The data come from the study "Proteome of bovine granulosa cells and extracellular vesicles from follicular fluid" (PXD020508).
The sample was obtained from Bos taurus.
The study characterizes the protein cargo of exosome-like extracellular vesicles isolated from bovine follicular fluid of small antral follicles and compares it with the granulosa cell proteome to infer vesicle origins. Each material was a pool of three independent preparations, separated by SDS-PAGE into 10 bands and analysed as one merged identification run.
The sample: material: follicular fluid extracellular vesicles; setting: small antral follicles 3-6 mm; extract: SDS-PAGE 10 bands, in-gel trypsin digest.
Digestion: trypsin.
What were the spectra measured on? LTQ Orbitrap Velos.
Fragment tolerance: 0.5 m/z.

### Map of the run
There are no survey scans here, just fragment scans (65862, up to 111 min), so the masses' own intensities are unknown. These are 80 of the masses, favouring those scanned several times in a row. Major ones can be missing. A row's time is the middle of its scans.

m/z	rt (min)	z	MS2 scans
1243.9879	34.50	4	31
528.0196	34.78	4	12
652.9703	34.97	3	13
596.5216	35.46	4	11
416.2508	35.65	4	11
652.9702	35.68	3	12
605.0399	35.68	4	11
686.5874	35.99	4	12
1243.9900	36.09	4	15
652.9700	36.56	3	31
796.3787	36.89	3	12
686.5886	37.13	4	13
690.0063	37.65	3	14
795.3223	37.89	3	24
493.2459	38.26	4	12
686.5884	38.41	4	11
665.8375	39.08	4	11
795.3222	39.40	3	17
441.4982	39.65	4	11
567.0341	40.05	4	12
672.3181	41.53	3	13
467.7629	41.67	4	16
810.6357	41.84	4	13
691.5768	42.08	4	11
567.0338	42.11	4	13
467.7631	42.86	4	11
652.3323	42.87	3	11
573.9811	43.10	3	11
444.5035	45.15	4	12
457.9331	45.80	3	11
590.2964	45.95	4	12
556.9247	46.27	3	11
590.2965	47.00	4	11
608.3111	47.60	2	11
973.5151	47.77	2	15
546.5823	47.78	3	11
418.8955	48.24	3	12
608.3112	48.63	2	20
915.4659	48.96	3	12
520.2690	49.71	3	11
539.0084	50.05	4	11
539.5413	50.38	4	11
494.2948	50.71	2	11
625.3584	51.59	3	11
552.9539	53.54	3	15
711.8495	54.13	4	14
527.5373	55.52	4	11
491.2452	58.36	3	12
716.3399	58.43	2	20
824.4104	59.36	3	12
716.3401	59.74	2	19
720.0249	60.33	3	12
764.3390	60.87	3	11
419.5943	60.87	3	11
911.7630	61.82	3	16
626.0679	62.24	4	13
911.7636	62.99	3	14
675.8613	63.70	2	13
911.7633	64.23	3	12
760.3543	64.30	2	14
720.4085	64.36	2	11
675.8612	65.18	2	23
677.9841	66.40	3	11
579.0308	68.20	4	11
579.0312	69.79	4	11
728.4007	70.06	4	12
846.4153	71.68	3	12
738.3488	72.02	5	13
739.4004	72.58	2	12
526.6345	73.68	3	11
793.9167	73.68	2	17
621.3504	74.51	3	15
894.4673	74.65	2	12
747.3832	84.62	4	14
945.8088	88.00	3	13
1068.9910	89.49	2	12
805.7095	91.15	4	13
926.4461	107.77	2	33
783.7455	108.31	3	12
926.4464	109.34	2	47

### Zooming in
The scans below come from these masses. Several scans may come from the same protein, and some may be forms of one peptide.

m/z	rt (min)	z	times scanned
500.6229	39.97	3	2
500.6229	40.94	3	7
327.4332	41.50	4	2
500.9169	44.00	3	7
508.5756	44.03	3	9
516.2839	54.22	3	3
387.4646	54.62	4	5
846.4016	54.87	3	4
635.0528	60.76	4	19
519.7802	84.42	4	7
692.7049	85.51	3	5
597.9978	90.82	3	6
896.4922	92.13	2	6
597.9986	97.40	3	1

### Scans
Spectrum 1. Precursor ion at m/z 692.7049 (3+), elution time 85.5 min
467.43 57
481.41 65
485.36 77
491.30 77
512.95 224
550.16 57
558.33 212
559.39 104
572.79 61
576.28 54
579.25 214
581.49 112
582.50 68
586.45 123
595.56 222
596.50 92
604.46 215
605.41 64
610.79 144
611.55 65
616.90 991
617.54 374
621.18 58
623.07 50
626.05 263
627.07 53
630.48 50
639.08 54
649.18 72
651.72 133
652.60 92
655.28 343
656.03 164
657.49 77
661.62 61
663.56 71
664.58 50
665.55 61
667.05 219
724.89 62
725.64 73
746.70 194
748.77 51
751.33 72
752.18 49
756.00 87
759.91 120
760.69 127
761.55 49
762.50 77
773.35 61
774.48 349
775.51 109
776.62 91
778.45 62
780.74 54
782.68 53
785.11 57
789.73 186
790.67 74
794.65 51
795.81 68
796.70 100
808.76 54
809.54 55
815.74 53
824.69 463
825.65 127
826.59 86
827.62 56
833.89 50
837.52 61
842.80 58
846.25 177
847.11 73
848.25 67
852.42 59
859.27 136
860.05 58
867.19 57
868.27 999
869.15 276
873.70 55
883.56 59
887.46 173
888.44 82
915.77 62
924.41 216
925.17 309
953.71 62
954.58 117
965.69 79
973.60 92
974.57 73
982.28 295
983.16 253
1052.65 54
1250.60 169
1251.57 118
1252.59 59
Peak annotations: y4 558.33, y6 774.48, y7 887.46, y8++ 512.95, y10 1250.60, y10++ 626.05, y12++ 746.70, y14++ 824.69, y15++ 868.27, y15+++ 579.25, y16++ 924.41, y16+++ 616.90, y17++ 982.28, y17+++ 655.28, b10 1052.65, b11++ 595.56, b14++ 759.91, b11-H2O++ 586.45, y4 iso1 559.39, y6 iso1 775.51, y7 iso1 888.44, y10 iso1 1251.57
Best match: IDISGVKIPEHLTDTYFK (0.99)
From: Large ribosomal subunit protein eL6 (RPL6, Q58DQ3)

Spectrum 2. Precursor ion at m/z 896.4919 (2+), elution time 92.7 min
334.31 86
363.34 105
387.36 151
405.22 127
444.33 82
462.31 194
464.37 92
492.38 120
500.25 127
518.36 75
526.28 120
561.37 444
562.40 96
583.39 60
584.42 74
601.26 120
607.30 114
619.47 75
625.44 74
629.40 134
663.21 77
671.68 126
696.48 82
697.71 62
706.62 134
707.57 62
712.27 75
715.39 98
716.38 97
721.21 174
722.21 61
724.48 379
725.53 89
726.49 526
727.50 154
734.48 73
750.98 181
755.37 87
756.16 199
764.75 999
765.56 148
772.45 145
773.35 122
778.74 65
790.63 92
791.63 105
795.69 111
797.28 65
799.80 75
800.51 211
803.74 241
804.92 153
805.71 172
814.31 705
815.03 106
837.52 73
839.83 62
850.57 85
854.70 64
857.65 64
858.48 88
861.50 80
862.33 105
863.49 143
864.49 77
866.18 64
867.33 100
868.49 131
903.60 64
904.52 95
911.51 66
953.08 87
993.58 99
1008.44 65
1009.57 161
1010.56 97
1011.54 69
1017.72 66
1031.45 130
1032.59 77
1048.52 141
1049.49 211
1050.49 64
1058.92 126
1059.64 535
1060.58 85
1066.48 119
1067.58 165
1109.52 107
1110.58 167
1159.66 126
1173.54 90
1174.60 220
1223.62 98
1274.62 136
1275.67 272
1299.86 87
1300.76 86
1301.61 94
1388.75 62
Peak annotations: y4 492.38, y5 629.40, y6 726.49, y9 1059.64, y10 1173.54, y11 1274.62, y14++ 803.74, b3 334.31, b4 405.22, b5 518.36, b6 619.47, b9 903.60, b10 1066.48, b14++ 764.75, b15++ 814.31, b5-H2O 500.25, b6-H2O 601.26, b7-H2O 715.39, b8-H2O 772.45, b10-H2O 1048.52, b10-NH3 1049.49, y6 iso1 727.50, b10-NH3 iso1 1050.49, y9 iso1 1060.58
Best match: SVFALTNGIYPHKVVF (0.99)
From: Large ribosomal subunit protein eL6 (RPL6, Q58DQ3)

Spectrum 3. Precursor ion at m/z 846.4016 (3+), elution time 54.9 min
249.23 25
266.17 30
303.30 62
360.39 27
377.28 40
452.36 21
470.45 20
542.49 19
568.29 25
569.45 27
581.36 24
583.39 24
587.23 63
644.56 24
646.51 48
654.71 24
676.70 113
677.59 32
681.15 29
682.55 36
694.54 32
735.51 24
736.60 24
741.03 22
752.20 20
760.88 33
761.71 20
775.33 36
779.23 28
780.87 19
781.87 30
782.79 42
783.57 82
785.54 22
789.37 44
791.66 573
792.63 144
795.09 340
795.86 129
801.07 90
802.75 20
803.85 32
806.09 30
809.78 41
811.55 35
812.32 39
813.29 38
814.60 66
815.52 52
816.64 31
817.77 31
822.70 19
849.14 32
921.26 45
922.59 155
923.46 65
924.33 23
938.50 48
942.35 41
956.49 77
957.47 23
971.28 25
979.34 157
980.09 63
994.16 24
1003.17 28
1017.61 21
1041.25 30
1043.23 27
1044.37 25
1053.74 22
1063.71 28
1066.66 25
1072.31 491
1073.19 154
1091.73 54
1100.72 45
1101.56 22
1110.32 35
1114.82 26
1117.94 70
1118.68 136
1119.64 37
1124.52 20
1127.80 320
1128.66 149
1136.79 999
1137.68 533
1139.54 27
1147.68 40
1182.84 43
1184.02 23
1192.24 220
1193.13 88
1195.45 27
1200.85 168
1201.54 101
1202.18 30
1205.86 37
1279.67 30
Peak annotations: y2 303.30, y6 775.33, y8 1066.66, y10++ 676.70, y12++ 791.66, y14++ 922.59, y15++ 979.34, y17++ 1072.31, y18++ 1136.79, y19++ 1200.85, b2 266.17, b5 581.36, b8 956.49, y18-H2O++ 1127.80, b8 iso1 957.47
Best match: HQEGEIFDTEREKYEITEQR (0.99)
From: Large ribosomal subunit protein eL6 (RPL6, Q58DQ3)

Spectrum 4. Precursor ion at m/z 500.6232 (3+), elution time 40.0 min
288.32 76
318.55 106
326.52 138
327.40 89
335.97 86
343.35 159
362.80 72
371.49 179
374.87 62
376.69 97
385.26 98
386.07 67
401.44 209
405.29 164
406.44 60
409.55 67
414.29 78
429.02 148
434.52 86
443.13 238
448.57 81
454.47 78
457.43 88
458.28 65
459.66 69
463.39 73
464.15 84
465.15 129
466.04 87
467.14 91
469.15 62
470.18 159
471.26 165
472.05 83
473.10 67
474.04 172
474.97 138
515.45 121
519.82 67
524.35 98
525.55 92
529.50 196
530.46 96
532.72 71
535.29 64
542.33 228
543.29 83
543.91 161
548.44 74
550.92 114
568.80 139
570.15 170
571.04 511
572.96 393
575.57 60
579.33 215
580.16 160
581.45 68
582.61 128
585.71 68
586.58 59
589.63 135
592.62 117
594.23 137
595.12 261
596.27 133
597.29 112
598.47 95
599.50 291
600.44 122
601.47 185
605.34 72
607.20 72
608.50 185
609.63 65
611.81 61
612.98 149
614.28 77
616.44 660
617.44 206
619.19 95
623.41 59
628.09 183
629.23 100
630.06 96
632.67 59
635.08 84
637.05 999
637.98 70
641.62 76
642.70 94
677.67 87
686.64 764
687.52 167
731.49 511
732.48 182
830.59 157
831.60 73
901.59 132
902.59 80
Peak annotations: y2 288.32, y3 401.44, y4 529.50, y5 616.44, y6 731.49, y7 830.59, y8 901.59, y9++ 515.45, y11++ 637.05, y12++ 686.64, b3 343.35, b5 599.50, b6++ 335.97, b5-H2O 581.45, b5 iso1 600.44, y5 iso1 617.44, y6 iso1 732.48, y7 iso1 831.60, y8 iso1 902.59
Best match: KVDQKAVDSQILR (0.99)
From: Large ribosomal subunit protein eL6 (RPL6, Q58DQ3)

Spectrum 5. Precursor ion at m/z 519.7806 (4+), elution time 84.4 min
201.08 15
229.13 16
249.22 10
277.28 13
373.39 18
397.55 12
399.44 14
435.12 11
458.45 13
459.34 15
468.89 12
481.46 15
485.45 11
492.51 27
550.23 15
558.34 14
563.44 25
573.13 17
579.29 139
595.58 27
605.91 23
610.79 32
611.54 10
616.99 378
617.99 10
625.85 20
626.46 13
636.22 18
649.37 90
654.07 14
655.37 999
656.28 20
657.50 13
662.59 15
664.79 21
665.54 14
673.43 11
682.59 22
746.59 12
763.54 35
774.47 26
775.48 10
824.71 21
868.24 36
Same neutral mass as scan 1, in a different charge state. Shared peaks include scan 1's b11++, y6, y10++, y14++, y15++, y15+++ and y17+++.
Peak annotations: y6 774.47, y10++ 625.85, y11++ 682.59, y14++ 824.71, y15++ 868.24, y15+++ 579.29, y17+++ 655.37, b11++ 595.58, y16+++ or y10-H2O++ 616.99, y17-H2O+++ or y17-NH3+++ 649.37, y6 iso1 775.48
Best match: IDISGVKIPEHLTDTYFK (0.99)
From: Large ribosomal subunit protein eL6 (RPL6, Q58DQ3)

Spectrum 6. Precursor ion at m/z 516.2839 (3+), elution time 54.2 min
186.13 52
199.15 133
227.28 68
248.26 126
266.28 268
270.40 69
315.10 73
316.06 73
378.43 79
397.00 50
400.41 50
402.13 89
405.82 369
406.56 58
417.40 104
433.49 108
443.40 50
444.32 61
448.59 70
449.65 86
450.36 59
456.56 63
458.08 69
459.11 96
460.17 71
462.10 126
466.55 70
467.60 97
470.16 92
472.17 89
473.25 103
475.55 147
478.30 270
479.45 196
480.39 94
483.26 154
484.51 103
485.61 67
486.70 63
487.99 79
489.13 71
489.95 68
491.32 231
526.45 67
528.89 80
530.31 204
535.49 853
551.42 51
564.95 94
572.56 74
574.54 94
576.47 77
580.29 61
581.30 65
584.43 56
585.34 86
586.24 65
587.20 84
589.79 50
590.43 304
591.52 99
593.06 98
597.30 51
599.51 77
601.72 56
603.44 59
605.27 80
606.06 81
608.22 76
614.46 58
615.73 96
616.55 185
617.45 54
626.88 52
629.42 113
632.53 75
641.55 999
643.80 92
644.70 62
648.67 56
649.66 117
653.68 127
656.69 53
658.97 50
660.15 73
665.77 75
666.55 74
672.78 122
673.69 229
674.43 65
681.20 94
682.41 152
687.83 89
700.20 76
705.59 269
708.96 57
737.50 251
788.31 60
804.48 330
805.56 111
Peak annotations: y5 491.32, y6 590.43, y7 737.50, y8++ 433.49, y9++ 462.10, y10++ 535.49, y11++ 593.06, y12++ 641.55, y13++ 705.59, b2 266.28, b4 478.30, b6 682.41, b7++ 405.82, b9++ 528.89, b10++ 585.34, b2-H2O 248.26, y6 iso1 591.52
Best match: HKPDFGKFVLSSGK (0.99)
From: Calreticulin (CALR, P52193)

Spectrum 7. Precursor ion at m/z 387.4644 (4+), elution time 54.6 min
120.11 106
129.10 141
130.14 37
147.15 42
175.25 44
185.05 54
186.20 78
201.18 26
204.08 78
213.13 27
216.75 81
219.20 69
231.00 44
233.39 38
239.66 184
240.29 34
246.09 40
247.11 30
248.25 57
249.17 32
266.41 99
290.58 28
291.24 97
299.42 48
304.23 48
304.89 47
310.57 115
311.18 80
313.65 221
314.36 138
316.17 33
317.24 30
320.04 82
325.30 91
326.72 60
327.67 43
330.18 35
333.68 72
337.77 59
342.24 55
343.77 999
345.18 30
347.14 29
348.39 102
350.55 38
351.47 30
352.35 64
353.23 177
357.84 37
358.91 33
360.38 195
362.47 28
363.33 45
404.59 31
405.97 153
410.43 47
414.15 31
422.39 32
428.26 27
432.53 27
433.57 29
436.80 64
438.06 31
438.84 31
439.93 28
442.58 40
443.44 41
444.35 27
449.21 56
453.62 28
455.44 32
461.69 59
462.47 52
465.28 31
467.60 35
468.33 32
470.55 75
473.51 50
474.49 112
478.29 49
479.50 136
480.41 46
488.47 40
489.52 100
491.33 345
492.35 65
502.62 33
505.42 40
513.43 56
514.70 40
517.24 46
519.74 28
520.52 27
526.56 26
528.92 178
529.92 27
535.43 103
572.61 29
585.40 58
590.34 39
Same neutral mass as scan 6, in a different charge state and at about the same time. The peaks in common include that scan's b4, b7++, b9++, y5 and y10++.
Peak annotations: y1 147.15, y3 291.24, y5 491.33, y10++ 535.43, b3 363.33, b4 478.29, b4++ 239.66, b7++ 405.97, b8++ 479.50, b8+++ 320.04, b9++ 528.92, b9+++ 353.23, y1-H2O 129.10, y7-H2O++ or y4-H2O 360.38, imm. F 120.11, y5 iso1 492.35
Best match: HKPDFGKFVLSSGK (0.99)
From: Calreticulin (CALR, P52193)

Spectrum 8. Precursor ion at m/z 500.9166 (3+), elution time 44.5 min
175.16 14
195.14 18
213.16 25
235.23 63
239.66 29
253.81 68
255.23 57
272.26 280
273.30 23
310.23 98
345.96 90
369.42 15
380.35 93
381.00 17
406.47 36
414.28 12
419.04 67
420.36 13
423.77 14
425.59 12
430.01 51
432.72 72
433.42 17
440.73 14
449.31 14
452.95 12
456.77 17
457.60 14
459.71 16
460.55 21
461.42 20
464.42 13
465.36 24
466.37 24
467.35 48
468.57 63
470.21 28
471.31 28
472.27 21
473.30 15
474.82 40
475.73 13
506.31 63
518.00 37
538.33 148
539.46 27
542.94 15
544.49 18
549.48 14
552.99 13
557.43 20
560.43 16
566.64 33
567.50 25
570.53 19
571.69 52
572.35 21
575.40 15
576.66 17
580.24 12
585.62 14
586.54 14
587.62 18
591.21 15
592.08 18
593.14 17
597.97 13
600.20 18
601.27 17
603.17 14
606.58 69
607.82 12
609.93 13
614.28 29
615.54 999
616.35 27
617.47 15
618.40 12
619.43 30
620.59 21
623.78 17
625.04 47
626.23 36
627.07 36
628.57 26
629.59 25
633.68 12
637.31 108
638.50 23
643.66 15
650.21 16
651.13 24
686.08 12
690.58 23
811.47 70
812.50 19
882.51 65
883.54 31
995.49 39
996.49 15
Peak annotations: none made
Best match: none found

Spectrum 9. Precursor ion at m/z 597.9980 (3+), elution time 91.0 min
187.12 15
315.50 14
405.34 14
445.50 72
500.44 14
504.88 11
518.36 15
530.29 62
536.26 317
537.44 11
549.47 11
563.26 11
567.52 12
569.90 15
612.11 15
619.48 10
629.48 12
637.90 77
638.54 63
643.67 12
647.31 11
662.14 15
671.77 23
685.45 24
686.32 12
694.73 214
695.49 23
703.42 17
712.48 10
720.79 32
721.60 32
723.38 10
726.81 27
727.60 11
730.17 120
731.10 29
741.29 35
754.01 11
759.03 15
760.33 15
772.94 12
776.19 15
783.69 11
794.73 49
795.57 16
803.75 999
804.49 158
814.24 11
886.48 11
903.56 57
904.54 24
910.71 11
Peak annotations: y7++ 445.50, y11++ 637.90, y12++ 694.73, y13++ 730.17, y14++ 803.75, y14+++ 536.26, b9 903.56, y12-H2O++ 685.45, b9 iso1 904.54
Best match: SVFALTNGIYPHKVVF (0.99)
From: Large ribosomal subunit protein eL6 (RPL6, Q58DQ3)

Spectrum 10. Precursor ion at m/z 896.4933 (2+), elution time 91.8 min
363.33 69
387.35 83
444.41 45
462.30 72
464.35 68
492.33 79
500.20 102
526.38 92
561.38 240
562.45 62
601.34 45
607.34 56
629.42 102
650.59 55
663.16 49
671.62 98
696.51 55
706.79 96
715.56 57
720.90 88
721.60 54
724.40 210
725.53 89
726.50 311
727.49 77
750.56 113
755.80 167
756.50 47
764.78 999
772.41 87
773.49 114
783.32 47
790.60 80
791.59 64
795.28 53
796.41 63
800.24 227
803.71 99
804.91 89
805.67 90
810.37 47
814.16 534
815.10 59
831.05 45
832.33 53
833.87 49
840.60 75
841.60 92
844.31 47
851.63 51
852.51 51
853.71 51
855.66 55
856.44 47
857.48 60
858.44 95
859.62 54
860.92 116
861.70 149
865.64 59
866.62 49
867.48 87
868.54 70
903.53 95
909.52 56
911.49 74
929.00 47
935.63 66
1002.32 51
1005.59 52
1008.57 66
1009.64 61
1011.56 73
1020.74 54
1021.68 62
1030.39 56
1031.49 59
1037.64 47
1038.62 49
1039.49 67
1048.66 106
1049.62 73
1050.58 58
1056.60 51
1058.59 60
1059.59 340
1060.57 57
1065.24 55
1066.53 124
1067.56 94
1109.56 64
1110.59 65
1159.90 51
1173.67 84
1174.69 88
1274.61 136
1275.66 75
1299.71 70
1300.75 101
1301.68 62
The same precursor as scan 2. Recurring here: scan 2's b15++, y4, y5, y6, y9, y10, y11 and y14++.
Peak annotations: y4 492.33, y5 629.42, y6 726.50, y9 1059.59, y10 1173.67, y11 1274.61, y14++ 803.71, b9 903.53, b10 1066.53, b12 1300.75, b14++ 764.78, b15++ 814.16, b4-H2O 387.35, b6-H2O 601.34, b8-H2O 772.41, b8-NH3 773.49, b10-H2O 1048.66, a10 1038.62, y6 iso1 727.49, y9 iso1 1060.57, b10 iso1 1067.56, y11 iso1 1275.66, b12 iso1 1301.68
Best match: SVFALTNGIYPHKVVF (0.99)
From: Large ribosomal subunit protein eL6 (RPL6, Q58DQ3)

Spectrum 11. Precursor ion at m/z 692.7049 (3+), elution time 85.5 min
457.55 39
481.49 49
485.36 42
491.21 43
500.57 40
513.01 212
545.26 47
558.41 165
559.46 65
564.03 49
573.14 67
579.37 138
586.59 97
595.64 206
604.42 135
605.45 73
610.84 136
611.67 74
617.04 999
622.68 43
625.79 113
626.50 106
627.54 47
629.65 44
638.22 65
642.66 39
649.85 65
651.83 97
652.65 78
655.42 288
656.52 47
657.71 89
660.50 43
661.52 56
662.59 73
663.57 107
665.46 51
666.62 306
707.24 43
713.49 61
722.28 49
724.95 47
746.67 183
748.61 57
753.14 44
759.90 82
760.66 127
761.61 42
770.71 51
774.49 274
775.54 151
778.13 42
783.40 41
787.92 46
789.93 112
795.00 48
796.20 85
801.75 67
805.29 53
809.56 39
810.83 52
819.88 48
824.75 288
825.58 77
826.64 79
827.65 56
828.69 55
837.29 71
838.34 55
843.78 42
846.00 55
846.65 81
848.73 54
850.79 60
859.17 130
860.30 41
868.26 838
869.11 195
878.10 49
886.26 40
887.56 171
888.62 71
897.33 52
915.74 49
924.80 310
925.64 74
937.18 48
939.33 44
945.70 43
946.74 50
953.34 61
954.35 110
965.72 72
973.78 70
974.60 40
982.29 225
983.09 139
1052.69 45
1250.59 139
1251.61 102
Same precursor as scan 1 and at about the same time. The peaks in common include that scan's y10, y10++, y12++, y14++, y15++, y15+++, y16++ and y17++.
Peak annotations: y4 558.41, y6 774.49, y7 887.56, y8++ 513.01, y10 1250.59, y10++ 625.79, y12++ 746.67, y13++ 796.20, y14++ 824.75, y15++ 868.26, y15+++ 579.37, y16++ 924.80, y17++ 982.29, b7 713.49, b8 826.64, b10 1052.69, b11++ 595.64, b12++ 651.83, b14++ 759.90, y15-H2O++ 859.17, b11-H2O++ 586.59, y16+++ or y10-H2O++ 617.04, y5-H2O or y17+++ 655.42, y4 iso1 559.46, y6 iso1 775.54, y7 iso1 888.62, y10 iso1 1251.61
Best match: IDISGVKIPEHLTDTYFK (0.99)
From: Large ribosomal subunit protein eL6 (RPL6, Q58DQ3)

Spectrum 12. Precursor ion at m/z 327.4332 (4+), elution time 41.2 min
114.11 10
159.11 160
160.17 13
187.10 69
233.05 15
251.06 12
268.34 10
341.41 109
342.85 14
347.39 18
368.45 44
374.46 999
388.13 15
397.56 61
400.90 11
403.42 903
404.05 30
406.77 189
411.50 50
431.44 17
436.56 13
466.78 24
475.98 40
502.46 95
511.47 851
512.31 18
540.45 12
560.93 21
Peak annotations: y7++ 411.50, y8++ 475.98, y9++ 511.47, y9+++ 341.41, y10++ 560.93, y10+++ 374.46, b2 187.10, y8-H2O++ 466.78, y9-H2O++ 502.46, a2 159.11, y11+++ or b8-H2O++ 403.42
Best match: VSVAEHSLHLSK (0.99)
From: Peroxiredoxin-4 (PRDX4, Q9BGI2)

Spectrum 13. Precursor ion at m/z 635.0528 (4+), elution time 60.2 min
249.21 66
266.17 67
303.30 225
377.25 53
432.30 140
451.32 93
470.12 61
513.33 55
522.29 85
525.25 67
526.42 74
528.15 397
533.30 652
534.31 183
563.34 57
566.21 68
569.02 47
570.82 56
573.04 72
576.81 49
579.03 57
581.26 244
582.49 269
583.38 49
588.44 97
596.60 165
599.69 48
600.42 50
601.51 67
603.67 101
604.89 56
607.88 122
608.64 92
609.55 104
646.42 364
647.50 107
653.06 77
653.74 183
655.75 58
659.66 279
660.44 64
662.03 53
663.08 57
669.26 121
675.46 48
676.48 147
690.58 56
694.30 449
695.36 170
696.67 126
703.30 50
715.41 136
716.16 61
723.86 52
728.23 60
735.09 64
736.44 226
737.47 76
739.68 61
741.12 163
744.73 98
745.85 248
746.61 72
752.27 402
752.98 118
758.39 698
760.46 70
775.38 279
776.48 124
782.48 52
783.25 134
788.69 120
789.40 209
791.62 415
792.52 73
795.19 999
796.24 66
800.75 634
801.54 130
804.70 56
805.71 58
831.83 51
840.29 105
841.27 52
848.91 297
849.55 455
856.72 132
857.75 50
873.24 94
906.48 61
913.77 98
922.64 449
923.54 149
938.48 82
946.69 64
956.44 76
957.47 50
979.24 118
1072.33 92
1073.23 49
Same neutral mass as scan 3, at another charge, but 5 min later. Recurring here: that scan's b8, y2, y6, y10++, y12++, y14++, y15++ and y17++.
Peak annotations: y2 303.30, y3 432.30, y4 533.30, y5 646.42, y6 775.38, y7 938.48, y10++ 676.48, y11++ 741.12, y12++ 791.62, y12+++ 528.15, y13++ 848.91, y14++ 922.64, y15++ 979.24, y17++ 1072.33, b2 266.17, b5 581.26, b6 694.30, b8 956.44, b12++ 736.44, y18+++ or y6-NH3 758.39, b13++ or y19+++ 800.75, y4 iso1 534.31, y5 iso1 647.50, b6 iso1 695.36, y6 iso1 776.48, b8 iso1 957.47
Best match: HQEGEIFDTEREKYEITEQR (0.99)
From: Large ribosomal subunit protein eL6 (RPL6, Q58DQ3)

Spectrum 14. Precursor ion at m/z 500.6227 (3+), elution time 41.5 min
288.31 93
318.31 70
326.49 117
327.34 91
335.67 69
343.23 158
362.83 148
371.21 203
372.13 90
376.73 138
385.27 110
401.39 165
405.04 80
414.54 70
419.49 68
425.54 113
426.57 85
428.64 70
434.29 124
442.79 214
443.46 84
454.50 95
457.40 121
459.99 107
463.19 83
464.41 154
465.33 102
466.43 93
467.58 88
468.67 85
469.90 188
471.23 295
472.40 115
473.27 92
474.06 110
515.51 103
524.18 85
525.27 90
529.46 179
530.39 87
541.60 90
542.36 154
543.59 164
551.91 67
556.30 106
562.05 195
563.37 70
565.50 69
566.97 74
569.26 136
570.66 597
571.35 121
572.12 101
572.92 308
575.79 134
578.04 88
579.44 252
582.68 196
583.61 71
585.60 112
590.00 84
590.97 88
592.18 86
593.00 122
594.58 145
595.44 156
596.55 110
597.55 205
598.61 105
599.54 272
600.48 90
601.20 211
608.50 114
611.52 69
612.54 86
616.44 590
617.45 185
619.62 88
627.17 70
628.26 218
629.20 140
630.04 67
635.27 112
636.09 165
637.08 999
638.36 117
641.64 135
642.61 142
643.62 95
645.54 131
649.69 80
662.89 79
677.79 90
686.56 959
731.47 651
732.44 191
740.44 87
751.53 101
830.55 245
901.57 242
Same precursor as scan 4. The peaks in common include scan 4's y4, y5, y6, y7, y8, y9++, y11++ and y12++.
Peak annotations: y2 288.31, y3 401.39, y4 529.46, y5 616.44, y6 731.47, y7 830.55, y8 901.57, y9++ 515.51, y10++ 579.44, y11++ 637.08, y12++ 686.56, b3 343.23, b4 471.23, b6++ 335.67, b7++ 385.27, b4 iso1 472.40, y5 iso1 617.45, y6 iso1 732.44
Best match: KVDQKAVDSQILR (0.99)
From: Large ribosomal subunit protein eL6 (RPL6, Q58DQ3)

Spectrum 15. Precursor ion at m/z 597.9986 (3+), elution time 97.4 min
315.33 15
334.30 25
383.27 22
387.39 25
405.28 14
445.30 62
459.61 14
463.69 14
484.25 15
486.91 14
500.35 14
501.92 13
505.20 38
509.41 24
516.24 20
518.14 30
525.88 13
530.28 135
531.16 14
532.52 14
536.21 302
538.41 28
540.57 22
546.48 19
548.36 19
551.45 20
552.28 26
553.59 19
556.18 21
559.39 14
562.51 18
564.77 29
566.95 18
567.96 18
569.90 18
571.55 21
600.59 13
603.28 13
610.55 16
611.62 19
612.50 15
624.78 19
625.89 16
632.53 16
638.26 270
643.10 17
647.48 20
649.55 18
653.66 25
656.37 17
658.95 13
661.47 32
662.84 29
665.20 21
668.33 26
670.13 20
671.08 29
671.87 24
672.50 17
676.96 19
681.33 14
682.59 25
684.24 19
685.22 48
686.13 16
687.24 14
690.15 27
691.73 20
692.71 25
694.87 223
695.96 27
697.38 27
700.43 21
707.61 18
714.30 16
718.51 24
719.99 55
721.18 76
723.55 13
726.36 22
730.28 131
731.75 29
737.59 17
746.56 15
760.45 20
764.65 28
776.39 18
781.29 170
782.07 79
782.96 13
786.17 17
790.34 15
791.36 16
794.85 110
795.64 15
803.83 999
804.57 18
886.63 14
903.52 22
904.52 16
Same precursor as scan 9, but 6 min later. Shared peaks include scan 9's b9, y11++, y12++, y13++, y14++ and y14+++.
Peak annotations: y6 726.36, y9++ 530.28, y11++ 638.26, y12++ 694.87, y13++ 730.28, y14++ 803.83, y14+++ 536.21, b3 334.30, b9 903.52, y14-H2O++ or y14-NH3++ 794.85, b9 iso1 904.52
Best match: SVFALTNGIYPHKVVF (0.99)
From: Large ribosomal subunit protein eL6 (RPL6, Q58DQ3)

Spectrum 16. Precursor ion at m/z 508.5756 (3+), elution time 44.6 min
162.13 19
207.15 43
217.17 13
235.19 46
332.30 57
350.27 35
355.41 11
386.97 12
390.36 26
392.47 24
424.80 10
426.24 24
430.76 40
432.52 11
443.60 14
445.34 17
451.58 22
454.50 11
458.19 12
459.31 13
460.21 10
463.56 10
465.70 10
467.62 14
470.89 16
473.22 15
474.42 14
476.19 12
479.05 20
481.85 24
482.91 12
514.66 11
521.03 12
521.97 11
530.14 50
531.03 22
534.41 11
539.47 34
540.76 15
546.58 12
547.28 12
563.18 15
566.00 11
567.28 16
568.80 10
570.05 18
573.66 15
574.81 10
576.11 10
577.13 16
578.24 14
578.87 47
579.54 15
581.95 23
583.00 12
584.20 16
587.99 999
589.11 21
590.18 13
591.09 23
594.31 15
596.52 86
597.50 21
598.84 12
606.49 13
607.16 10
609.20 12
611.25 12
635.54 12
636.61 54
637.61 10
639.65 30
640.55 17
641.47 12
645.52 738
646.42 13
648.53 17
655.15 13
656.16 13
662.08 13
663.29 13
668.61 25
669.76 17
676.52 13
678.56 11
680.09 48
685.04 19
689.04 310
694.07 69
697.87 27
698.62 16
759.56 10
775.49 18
Peak annotations: y4 426.24, y6 596.52, y11++ 539.47, y12++ 587.99, y13++ 645.52, y14++ 689.04, b2 235.19, b3 350.27, a2 207.15, y6 iso1 597.50
Best match: FSDPSGSSYVAAAHK (0.99)
From: Hydroxysteroid (17-beta) dehydrogenase 1 (HSD17B1, Q1JQD0)

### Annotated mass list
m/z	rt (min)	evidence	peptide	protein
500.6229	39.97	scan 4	KVDQKAVDSQILR	RPL6
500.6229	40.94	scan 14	KVDQKAVDSQILR	RPL6
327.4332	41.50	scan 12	VSVAEHSLHLSK	PRDX4
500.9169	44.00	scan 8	unknown	-
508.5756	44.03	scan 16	FSDPSGSSYVAAAHK	HSD17B1
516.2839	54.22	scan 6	HKPDFGKFVLSSGK	CALR
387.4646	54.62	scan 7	HKPDFGKFVLSSGK	CALR
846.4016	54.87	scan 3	HQEGEIFDTEREKYEITEQR	RPL6
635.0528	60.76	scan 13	HQEGEIFDTEREKYEITEQR	RPL6
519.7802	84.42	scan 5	IDISGVKIPEHLTDTYFK	RPL6
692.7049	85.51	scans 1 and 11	IDISGVKIPEHLTDTYFK	RPL6
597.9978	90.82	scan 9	SVFALTNGIYPHKVVF	RPL6
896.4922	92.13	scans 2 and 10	SVFALTNGIYPHKVVF	RPL6
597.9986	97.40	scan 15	SVFALTNGIYPHKVVF	RPL6

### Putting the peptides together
- Scans 1, 2, 3, 4, 5, 9, 10, 11, 13, 14 and 15: 4 peptides of Large ribosomal subunit protein eL6 (RPL6, Q58DQ3). These scans cover residues 200-217, 226-258 and 272-287 of its 287 residues.